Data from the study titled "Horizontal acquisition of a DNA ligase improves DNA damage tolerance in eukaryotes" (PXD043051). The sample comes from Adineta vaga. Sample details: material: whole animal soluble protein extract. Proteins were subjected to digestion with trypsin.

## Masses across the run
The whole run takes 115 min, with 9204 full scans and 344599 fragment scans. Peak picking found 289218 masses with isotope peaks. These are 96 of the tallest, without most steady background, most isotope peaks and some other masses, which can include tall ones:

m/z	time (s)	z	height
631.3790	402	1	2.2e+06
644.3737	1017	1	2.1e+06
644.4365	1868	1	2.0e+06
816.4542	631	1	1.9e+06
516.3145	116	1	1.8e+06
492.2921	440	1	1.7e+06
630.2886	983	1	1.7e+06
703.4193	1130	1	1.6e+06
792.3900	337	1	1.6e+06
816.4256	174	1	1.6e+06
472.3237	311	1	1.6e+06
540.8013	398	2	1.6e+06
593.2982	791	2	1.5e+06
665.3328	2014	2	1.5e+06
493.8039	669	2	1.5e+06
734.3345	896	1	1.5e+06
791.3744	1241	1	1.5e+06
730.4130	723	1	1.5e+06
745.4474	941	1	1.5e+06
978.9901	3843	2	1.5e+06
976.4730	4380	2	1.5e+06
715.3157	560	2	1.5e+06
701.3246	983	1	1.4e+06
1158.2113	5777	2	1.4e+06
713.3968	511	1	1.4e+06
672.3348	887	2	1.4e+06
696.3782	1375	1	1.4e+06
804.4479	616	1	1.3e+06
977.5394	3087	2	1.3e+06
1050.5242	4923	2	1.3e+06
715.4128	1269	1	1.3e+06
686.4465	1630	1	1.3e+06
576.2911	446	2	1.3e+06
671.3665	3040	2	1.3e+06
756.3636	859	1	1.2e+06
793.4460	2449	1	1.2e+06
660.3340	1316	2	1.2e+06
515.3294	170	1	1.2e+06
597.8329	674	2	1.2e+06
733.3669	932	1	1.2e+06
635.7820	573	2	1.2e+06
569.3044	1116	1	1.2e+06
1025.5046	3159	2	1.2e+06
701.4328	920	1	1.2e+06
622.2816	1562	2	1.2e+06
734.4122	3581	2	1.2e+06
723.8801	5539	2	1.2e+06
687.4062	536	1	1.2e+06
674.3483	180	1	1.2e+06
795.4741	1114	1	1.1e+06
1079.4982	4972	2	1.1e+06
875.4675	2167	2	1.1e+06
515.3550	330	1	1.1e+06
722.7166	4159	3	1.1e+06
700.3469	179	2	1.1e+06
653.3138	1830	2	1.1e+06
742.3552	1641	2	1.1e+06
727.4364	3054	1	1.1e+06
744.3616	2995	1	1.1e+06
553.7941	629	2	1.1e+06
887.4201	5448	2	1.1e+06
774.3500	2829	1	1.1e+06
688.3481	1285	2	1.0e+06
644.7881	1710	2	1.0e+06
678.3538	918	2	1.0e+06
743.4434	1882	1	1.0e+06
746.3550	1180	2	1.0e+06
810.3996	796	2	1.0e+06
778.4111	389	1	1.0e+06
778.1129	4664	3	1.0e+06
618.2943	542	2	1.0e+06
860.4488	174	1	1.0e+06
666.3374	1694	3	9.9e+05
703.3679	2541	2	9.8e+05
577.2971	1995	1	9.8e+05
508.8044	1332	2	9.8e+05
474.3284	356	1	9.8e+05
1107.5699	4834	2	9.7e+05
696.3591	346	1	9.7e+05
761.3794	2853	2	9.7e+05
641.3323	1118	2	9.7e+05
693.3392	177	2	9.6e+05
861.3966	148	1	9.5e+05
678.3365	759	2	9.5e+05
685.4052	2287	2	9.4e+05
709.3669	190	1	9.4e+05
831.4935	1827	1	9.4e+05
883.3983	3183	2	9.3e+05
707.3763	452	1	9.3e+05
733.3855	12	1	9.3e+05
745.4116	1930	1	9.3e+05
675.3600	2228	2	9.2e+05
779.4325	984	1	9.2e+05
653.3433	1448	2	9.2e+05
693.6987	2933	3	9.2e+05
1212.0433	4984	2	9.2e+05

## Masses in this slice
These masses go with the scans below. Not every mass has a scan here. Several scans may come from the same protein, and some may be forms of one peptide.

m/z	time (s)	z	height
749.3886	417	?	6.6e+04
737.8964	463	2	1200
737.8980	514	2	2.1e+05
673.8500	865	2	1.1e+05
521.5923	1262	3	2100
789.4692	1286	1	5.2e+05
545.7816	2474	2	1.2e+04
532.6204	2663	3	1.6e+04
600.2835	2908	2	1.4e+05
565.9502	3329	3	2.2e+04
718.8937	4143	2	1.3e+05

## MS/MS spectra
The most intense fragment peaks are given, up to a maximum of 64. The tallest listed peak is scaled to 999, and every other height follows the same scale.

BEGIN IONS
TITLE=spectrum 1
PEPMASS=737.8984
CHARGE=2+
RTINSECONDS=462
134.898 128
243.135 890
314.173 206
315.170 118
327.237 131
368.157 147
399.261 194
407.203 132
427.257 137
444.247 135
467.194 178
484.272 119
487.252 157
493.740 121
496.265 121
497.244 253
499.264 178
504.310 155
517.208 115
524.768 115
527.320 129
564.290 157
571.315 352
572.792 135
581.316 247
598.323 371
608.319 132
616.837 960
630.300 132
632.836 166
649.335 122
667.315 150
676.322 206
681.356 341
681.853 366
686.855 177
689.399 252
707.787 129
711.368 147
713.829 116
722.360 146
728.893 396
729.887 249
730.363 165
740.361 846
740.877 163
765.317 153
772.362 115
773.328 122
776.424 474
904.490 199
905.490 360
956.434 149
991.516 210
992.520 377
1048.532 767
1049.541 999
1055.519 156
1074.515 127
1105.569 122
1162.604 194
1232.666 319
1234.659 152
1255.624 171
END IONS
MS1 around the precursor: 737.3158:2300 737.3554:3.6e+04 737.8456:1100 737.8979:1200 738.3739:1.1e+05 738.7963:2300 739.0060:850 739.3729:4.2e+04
Likeliest peptide: IEALGSQSGQTQKK (confident, 99%)
Protein: Peptidyl-prolyl cis-trans isomerase (EDS130_LOCUS31716, A0A815F8C5, Adineta ricciae)
Peak identities: y10+i (1049.54) | y12^2 (616.84) | b2 (243.14) | y10 (1048.53) | y7 (776.42) | parent-18^2 (728.89) | y13^2+i (681.85) | b6 (571.32) | y13^2 (681.36) | y12 (1232.67) | y6 (689.40) | y11^2 (581.32) | y9 (991.52) | b3 (314.17) | y8 (904.49) | a4 (399.26) | y9-18^2 (487.25) | b11-17 (1055.52) | y4 (504.31) | b4 (427.26) | y11-17^2 (572.79) | y12-17^2 (608.32) | y9^2 (496.27) | b5 (484.27) | y10^2 (524.77)

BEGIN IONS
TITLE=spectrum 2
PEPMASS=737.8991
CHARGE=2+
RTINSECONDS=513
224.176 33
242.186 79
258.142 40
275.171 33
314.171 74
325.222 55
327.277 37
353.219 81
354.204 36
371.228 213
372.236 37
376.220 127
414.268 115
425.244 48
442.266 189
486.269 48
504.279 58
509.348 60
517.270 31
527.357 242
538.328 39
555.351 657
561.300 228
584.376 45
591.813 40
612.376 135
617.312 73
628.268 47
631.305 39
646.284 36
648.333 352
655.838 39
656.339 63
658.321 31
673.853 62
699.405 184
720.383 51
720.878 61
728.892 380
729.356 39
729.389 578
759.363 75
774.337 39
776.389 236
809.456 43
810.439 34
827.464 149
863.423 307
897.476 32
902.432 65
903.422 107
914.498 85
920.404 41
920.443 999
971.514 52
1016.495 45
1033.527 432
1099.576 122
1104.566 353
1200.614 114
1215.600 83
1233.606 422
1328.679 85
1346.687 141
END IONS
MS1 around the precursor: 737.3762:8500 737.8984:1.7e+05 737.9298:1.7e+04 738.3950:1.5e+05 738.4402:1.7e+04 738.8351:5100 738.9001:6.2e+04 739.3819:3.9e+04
Likeliest peptide: KIEALGSQSGQTQK (confident, 99%)
Protein: Peptidyl-prolyl cis-trans isomerase (EDS130_LOCUS31716, A0A815F8C5, Adineta ricciae)
Peak identities: y9 (920.44) | b5 (555.35) | parent-17^2 (729.39) | y10 (1033.53) | y12 (1233.61) | parent-18^2 (728.89) | y11 (1104.57) | y6 (648.33) | y8 (863.42) | a5 (527.36) | y7 (776.39) | y5 (561.30) | b3 (371.23) | b4 (442.27) | b7 (699.41) | b8 (827.46) | y13 (1346.69) | b6 (612.38) | y3 (376.22) | b11 (1099.58) | b12 (1200.61) | y9-17 (903.42) | b9 (914.50) | b13 (1328.68) | y12-18 (1215.60) | b3-18 (353.22) | b2 (242.19) | y7-17 (759.36) | int(IEA) (314.17) | y12^2 (617.31) | y9-18 (902.43) | b13-17^2 (656.34) | y13^2 (673.85) | y4 (504.28) | b10 (971.51) | b10^2 (486.27) | b4-17 (425.24) | y10-17 (1016.50) | a6 (584.38) | b8-18 (809.46) | b12-18^2 (591.81) | y2-17 (258.14) | b5-17 (538.33) | b13-18^2 (655.84) | y6-17 (631.31) | b3-17 (354.20) | b8-17 (810.44) | y2 (275.17) | b2-18 (224.18) | b9-17 (897.48) | y10^2 (517.27)

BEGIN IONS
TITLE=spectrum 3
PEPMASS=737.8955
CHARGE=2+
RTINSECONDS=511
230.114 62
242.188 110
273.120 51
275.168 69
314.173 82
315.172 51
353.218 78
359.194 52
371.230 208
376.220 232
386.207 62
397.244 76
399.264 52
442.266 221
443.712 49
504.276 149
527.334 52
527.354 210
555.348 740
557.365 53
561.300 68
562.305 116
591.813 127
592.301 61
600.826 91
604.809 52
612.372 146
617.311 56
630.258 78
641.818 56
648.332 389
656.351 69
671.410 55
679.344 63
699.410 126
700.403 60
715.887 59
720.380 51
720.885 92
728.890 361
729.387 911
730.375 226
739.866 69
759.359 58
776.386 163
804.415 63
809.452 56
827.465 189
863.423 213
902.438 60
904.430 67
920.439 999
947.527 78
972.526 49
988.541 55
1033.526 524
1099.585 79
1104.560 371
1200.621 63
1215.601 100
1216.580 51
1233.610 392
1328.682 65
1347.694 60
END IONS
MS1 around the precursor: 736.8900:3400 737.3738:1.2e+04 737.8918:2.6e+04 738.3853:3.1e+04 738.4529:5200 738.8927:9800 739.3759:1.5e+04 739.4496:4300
The same precursor as scan 2 and at about the same time. Shared peaks include that scan's y6, y7, y8, y9, y10, y11, y12 and y12^2.
Likeliest peptide: KIEALGSQSGQTQK (confident, 99%)
Protein: Peptidyl-prolyl cis-trans isomerase (EDS130_LOCUS31716, A0A815F8C5, Adineta ricciae)
Peak identities: y9 (920.44) | parent-17^2 (729.39) | b5 (555.35) | y10 (1033.53) | y12 (1233.61) | y6 (648.33) | y11 (1104.56) | parent-18^2 (728.89) | y3 (376.22) | b4 (442.27) | y8 (863.42) | a5 (527.35) | b3 (371.23) | b8 (827.47) | y7 (776.39) | y4 (504.28) | b6 (612.37) | b12-18^2 (591.81) | b7 (699.41) | b2 (242.19) | y12-18 (1215.60) | b12^2 (600.83) | int(IEA) (314.17) | b11 (1099.59) | b3-18 (353.22) | y2 (275.17) | y5 (561.30) | b13 (1328.68) | b12 (1200.62) | int(QT) (230.11) | int(LGSQ) (386.21) | b12-17^2 (592.30) | y9-18 (902.44) | y7-17 (759.36) | y12^2 (617.31) | b8-18 (809.45) | a7 (671.41) | y3-17 (359.19) | int(GSQ) (273.12) | y12-17 (1216.58)

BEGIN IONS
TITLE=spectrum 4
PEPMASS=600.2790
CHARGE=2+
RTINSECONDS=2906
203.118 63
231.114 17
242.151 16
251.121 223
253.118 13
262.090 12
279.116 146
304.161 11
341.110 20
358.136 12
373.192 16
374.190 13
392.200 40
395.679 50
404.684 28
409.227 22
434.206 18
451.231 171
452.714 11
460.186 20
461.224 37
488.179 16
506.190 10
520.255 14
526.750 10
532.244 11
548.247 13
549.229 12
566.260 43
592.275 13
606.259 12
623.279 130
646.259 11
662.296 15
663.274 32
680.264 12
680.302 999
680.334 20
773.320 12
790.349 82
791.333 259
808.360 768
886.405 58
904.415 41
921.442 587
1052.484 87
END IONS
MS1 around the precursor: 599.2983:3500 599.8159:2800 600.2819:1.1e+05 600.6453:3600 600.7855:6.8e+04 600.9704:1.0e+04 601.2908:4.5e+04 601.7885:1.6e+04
Likeliest peptide: FMLQGGDFER (confident, 99%)
Protein: Peptidyl-prolyl cis-trans isomerase (EDS130_LOCUS31716, A0A815F8C5, Adineta ricciae)
Peak identities: y6 (680.30) | y7 (808.36) | y8 (921.44) | y7-17 (791.33) | a2 (251.12) | y3 (451.23) | b2 (279.12) | y5 (623.28) | y9 (1052.48) | y7-18 (790.35) | y7-18^2 (395.68) | y4 (566.26) | y8-17 (904.42) | b3 (392.20) | y8^2 (461.22) | y6-17 (663.27) | y7^2 (404.68) | y3-17 (434.21) | int(LQ) (242.15) | int(MLQ) (373.19) | y6-18 (662.30) | b4 (520.26) | b3-18 (374.19) | y4-18 (548.25) | int(QGGD) (358.14) | y4-17 (549.23) | y5-17 (606.26) | y2 (304.16) | y8-17^2 (452.71) | y9^2 (526.75)

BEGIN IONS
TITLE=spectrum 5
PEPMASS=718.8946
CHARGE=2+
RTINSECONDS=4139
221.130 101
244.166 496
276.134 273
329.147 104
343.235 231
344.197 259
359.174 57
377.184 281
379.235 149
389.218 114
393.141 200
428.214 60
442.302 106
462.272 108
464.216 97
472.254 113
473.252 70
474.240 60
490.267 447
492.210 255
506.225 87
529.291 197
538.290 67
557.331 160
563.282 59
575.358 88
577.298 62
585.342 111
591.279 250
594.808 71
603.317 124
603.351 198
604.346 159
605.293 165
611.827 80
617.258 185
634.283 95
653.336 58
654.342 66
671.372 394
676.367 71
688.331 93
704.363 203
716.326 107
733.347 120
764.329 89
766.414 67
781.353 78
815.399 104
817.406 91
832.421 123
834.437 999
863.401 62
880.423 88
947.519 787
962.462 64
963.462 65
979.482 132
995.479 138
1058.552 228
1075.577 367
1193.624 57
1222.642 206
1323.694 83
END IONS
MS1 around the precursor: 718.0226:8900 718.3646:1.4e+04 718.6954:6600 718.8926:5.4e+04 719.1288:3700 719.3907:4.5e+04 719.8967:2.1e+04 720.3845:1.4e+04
Likeliest peptide: ITFQLYNDVVPK (confident, 99%)
Protein: Peptidyl-prolyl cis-trans isomerase (EDS130_LOCUS31716, A0A815F8C5, Adineta ricciae)
Peak identities: y7 (834.44) | y8 (947.52) | y2 (244.17) | b4 (490.27) | y6 (671.37) | y9 (1075.58) | int(TFQ) (377.18) | int(FQ) (276.13) | b3-18 (344.20) | int(YNDV) (492.21) | y3 (343.24) | y9-17 (1058.55) | y10 (1222.64) | int(YND) (393.14) | b5 (603.35) | y9-18^2 (529.29) | y5 (557.33) | b8 (995.48) | y10-17^2 (603.32) | int(FQL) (389.22) | b4-18 (472.25) | b5-18 (585.34) | a4 (462.27) | y4 (442.30) | int(NDV) (329.15) | y7-17 (817.41) | a5 (575.36) | int(LYND) (506.23) | y11 (1323.69) | y10^2 (611.83) | b6 (766.41) | y9^2 (538.29) | y6-17 (654.34) | int(NDVV) (428.21) | int(TFQ-18) (359.17) | b10 (1193.62)

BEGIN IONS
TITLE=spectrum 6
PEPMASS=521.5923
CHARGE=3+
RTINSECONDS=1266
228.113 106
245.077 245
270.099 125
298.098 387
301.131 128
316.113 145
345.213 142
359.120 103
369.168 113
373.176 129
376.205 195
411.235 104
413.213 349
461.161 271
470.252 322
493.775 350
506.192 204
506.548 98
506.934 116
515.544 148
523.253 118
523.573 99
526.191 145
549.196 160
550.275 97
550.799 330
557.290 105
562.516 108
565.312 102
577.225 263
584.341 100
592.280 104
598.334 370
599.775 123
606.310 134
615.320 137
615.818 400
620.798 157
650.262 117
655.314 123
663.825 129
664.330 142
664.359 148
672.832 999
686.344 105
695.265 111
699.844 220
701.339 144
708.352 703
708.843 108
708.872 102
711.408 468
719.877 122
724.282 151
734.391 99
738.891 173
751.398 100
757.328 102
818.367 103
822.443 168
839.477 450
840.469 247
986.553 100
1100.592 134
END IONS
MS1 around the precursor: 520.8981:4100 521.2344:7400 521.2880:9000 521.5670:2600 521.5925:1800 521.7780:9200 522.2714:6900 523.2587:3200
Likeliest peptide: FADENFQIK(+57.02)HEK (leaning, 75%)
Protein: Peptidyl-prolyl cis-trans isomerase (EDS130_LOCUS31716, A0A815F8C5, Adineta ricciae), if the peptide is right
Peak identities: y10^2 (672.83) | y11^2 (708.35) | y5 (711.41) | y6 (839.48) | y4 (598.33) | y7^2 (493.78) | y3 (413.21) | y8^2 (550.80) | b5 (577.23) | int(DE) (245.08) | y11-17^2 (699.84) | int(DENF) (506.19) | y6-17 (822.44) | int(ADE) (316.11) | y10-17^2 (664.33) | y9^2 (615.32) | y9-18^2 (606.31) | y8 (1100.59) | y10-18^2 (663.83) | b11^2 (708.84) | y6-18^2 (411.24) | int(DEN) (359.12) | int(IK(+57.02)HE) (565.31) | y7 (986.55)

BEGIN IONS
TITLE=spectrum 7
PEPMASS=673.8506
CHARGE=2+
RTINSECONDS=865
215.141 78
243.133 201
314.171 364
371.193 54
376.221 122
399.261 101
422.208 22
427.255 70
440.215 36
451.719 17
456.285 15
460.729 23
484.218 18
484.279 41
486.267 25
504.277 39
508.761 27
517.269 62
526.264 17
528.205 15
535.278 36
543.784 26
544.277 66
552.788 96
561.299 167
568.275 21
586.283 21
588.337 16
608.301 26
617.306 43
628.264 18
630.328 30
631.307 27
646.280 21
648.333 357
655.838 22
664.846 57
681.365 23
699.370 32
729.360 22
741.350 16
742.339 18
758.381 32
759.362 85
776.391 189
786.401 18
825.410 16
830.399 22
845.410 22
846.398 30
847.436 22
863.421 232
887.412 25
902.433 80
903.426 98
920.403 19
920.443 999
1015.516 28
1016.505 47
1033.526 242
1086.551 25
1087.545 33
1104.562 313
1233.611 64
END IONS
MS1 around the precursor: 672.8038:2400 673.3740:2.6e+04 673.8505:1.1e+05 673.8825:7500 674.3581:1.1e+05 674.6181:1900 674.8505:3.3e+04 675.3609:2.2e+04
Relative to scan 3, this peptide measures about 128.09 Da lighter. Shared peaks include that scan's y6, y7, y8, y9, y10, y11, y12 and y12^2. Shifted by that mass: that scan's b3 to 243.13 (b2 here), b4 to 314.17 (b3 here), b5 to 427.26 (b4 here), b6 to 484.28 (b5 here), b8 to 699.37 (b7 here).
Likeliest peptide: IEALGSQSGQTQK (confident, 99%)
Protein: Peptidyl-prolyl cis-trans isomerase (EDS130_LOCUS31716, A0A815F8C5, Adineta ricciae)
Peak identities: y9 (920.44) | b3 (314.17) | y6 (648.33) | y11 (1104.56) | y10 (1033.53) | y8 (863.42) | b2 (243.13) | y7 (776.39) | y5 (561.30) | y3 (376.22) | a4 (399.26) | y9-17 (903.43) | y11^2 (552.79) | y7-17 (759.36) | y9-18 (902.43) | a2 (215.14) | b4 (427.26) | y5-17 (544.28) | y12 (1233.61) | y10^2 (517.27) | parent-18^2 (664.85) | int(EALG) (371.19) | y10-17 (1016.51) | y12^2 (617.31) | b5 (484.28) | y4 (504.28) | y11-17 (1087.55) | b7 (699.37) | y7-18 (758.38) | y6-18 (630.33) | y8-17 (846.40) | y10-18 (1015.52) | y10-17^2 (508.76) | y6-17 (631.31) | y12-18^2 (608.30) | y11-18^2 (543.78) | y11-18 (1086.55) | y4-18 (486.27) | y9^2 (460.73) | b7-18 (681.37) | y8-18 (845.41) | b8 (786.40) | y9-18^2 (451.72) | b9-18 (825.41) | a5 (456.29)

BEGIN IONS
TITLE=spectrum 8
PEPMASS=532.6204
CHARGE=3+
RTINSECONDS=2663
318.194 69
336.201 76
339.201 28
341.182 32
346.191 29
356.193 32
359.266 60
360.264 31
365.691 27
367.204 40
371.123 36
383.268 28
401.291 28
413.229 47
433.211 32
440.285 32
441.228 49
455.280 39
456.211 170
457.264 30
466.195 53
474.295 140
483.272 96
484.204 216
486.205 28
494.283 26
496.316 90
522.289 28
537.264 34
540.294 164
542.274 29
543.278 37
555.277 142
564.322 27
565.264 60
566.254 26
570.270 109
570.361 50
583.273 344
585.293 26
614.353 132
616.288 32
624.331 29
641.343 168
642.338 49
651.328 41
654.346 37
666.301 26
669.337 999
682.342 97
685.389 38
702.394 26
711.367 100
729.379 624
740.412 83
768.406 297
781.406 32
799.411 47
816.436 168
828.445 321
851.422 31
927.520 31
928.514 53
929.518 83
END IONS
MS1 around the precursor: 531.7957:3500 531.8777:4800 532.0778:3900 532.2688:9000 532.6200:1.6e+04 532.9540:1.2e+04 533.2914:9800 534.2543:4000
Likeliest peptide: HVVFGEVVDGLDT(-18.01)VK (tentative, 55%) or HVVFGEVVDGLD(-18.01)TVK (doubtful, 30%)
Protein: Peptidyl-prolyl cis-trans isomerase (EDS130_LOCUS31716, A0A815F8C5, Adineta ricciae)
Peak identities (top candidate): b6 (669.34) | y7 (729.38) | y8 (828.45) | b7 (768.41) | a6 (641.34) | b5 (540.29) | y6 (614.35) | y7-18 (711.37) | b4 (483.27) | a7 (740.41) | b3 (336.20) | b3-18 (318.19) | b6-18 (651.33) | a4 (455.28) | int(VFGE) (433.21) | y9 (927.52) | b5-18 (522.29)

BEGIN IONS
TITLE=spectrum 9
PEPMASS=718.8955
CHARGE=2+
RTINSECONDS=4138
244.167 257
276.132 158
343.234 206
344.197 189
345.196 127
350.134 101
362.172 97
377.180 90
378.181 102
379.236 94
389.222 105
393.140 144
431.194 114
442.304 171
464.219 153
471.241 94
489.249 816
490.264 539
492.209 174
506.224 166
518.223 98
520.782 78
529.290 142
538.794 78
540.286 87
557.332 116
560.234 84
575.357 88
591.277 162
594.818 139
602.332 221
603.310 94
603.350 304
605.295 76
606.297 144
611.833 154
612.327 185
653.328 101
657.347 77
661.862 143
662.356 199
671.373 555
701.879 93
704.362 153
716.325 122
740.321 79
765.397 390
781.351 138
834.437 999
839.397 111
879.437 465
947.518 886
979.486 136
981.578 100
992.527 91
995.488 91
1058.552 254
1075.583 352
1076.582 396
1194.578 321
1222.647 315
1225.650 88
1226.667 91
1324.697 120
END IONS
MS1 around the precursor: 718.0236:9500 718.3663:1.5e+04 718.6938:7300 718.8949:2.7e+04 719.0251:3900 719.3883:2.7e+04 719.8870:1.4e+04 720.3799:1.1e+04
Same precursor as scan 5 and at about the same time. Recurring here: scan 5's y4, y5, y6, y7, y8, y9, y10 and y10^2.
Likeliest peptide: ITFQLYNDVVPK (confident, 99%)
Protein: Peptidyl-prolyl cis-trans isomerase (EDS130_LOCUS31716, A0A815F8C5, Adineta ricciae)
Peak identities: y7 (834.44) | y8 (947.52) | y6 (671.37) | b4 (490.26) | y9+i (1076.58) | y9 (1075.58) | y10 (1222.65) | b5 (603.35) | y2 (244.17) | y9-17 (1058.55) | y3 (343.23) | y11^2 (662.36) | b3-18 (344.20) | int(YNDV) (492.21) | y4 (442.30) | int(LYND) (506.22) | int(FQ) (276.13) | y10^2 (611.83) | int(YND) (393.14) | y9-18^2 (529.29) | y5 (557.33) | int(FQL) (389.22) | y10-17^2 (603.31) | b8 (995.49) | int(TFQ) (377.18) | a5 (575.36)

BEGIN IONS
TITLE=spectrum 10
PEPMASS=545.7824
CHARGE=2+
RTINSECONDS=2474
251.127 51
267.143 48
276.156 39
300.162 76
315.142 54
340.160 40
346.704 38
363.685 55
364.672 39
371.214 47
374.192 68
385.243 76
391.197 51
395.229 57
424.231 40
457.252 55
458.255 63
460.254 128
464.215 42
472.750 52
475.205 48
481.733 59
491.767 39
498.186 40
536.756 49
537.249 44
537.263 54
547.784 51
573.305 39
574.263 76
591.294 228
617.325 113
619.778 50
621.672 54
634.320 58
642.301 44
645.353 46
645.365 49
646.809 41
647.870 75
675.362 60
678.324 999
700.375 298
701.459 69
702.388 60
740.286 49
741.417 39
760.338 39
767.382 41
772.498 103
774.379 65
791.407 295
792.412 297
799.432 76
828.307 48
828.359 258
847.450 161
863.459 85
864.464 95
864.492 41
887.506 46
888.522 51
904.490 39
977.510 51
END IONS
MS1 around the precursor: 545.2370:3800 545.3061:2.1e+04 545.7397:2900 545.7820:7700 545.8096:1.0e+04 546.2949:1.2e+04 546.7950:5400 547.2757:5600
Likeliest peptide: EGLLSMANAGK (confident, 99%)
Protein: Peptidyl-prolyl cis-trans isomerase (EDS130_LOCUS31716, A0A815F8C5, Adineta ricciae)
Peak identities: y7 (678.32) | y8+i (792.41) | y8 (791.41) | y6 (591.29) | y5 (460.25) | y6-17 (574.26) | y8-17 (774.38) | b4-18 (395.23) | parent-17^2 (537.26) | y10-17^2 (472.75) | y9 (904.49)

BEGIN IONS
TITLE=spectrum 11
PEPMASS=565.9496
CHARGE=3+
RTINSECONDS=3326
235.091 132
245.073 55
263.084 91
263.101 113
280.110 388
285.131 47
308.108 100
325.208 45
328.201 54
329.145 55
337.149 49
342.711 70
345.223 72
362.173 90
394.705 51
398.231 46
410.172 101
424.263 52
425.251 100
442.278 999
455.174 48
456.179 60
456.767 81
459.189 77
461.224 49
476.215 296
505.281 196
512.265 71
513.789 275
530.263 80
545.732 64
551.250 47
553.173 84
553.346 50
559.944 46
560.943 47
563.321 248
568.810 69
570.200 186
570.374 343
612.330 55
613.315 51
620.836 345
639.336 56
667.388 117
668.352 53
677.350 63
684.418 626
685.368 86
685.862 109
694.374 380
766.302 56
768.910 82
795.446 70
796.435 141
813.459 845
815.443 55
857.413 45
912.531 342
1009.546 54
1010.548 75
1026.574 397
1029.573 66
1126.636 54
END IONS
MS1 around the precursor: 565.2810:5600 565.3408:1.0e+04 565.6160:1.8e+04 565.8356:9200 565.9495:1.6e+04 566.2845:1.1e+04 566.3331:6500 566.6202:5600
Likeliest peptide: C(+57.02)FFDVNVEDKPLGR (fairly confident, 90%)
Protein: Peptidyl-prolyl cis-trans isomerase (EDS130_LOCUS31716, A0A815F8C5, Adineta ricciae)
Peak identities: y4 (442.28) | a2 (280.11) | y5 (570.37) | int(FDVN) (476.22) | y9-18^2 (505.28) | b4 (570.20) | y7-18 (796.44) | y6-18 (667.39) | y12-18^2 (685.86) | int(FFD) (410.17) | b2 (308.11) | y4-17 (425.25) | int(FDV) (362.17) | y3 (345.22) | int(DVN) (329.15) | y11-18^2 (612.33) | y9-18 (1009.55) | y10 (1126.64) | y3-17 (328.20) | y5-17 (553.35) | b3 (455.17) | parent-18^3 (559.94)

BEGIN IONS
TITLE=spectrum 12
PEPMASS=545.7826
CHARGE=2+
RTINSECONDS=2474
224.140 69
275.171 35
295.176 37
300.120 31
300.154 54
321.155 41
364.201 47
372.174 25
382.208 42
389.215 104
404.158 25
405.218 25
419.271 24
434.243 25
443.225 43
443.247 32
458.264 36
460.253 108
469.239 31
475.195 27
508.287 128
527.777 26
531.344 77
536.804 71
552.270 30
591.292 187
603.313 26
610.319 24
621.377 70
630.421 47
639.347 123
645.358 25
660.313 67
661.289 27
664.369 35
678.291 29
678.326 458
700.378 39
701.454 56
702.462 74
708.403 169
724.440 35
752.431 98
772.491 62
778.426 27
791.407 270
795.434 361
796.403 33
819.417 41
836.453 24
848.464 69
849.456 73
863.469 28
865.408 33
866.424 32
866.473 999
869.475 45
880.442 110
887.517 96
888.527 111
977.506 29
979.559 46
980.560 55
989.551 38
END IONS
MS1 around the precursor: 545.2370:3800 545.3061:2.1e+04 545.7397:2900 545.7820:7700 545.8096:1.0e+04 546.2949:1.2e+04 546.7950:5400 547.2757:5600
Same precursor as scan 10 and at about the same time. Shared peaks include that scan's y5, y6, y7 and y8.
Likeliest peptide: EGLLSMANAGK (confident, 99%)
Protein: Peptidyl-prolyl cis-trans isomerase (EDS130_LOCUS31716, A0A815F8C5, Adineta ricciae)
Peak identities: y7 (678.33) | y8 (791.41) | y6 (591.29) | y5 (460.25) | y4 (389.22) | y7-18 (660.31) | b3 (300.15) | y5-17 (443.23) | y3 (275.17) | y7-17 (661.29) | int(SMAN) (404.16)

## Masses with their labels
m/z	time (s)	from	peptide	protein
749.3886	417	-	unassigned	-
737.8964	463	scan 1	IEALGSQSGQTQKK	Peptidyl-prolyl cis-trans isomerase (A0A815F8C5)
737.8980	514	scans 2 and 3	KIEALGSQSGQTQK	Peptidyl-prolyl cis-trans isomerase (A0A815F8C5)
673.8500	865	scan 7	IEALGSQSGQTQK	Peptidyl-prolyl cis-trans isomerase (A0A815F8C5)
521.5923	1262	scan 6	FADENFQIK(+57.02)HEK (uncertain)	Peptidyl-prolyl cis-trans isomerase (A0A815F8C5), if the peptide is right
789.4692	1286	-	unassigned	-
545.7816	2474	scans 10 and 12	EGLLSMANAGK	Peptidyl-prolyl cis-trans isomerase (A0A815F8C5)
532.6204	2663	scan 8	HVVFGEVVDGLDT(-18.01)VK (site uncertain)	Peptidyl-prolyl cis-trans isomerase (A0A815F8C5)
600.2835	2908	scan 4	FMLQGGDFER	Peptidyl-prolyl cis-trans isomerase (A0A815F8C5)
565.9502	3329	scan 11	C(+57.02)FFDVNVEDKPLGR	Peptidyl-prolyl cis-trans isomerase (A0A815F8C5)
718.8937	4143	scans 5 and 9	ITFQLYNDVVPK	Peptidyl-prolyl cis-trans isomerase (A0A815F8C5)

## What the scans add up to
- Scans 1, 2, 3, 4, 5, 7, 8, 9, 10, 11 and 12: 8 peptides of Peptidyl-prolyl cis-trans isomerase (EDS130_LOCUS31716, A0A815F8C5, Adineta ricciae). These scans cover residues 41-66, 95-104, 130-140 and 161-190 of its 206 residues. Scan 6 may belong here too.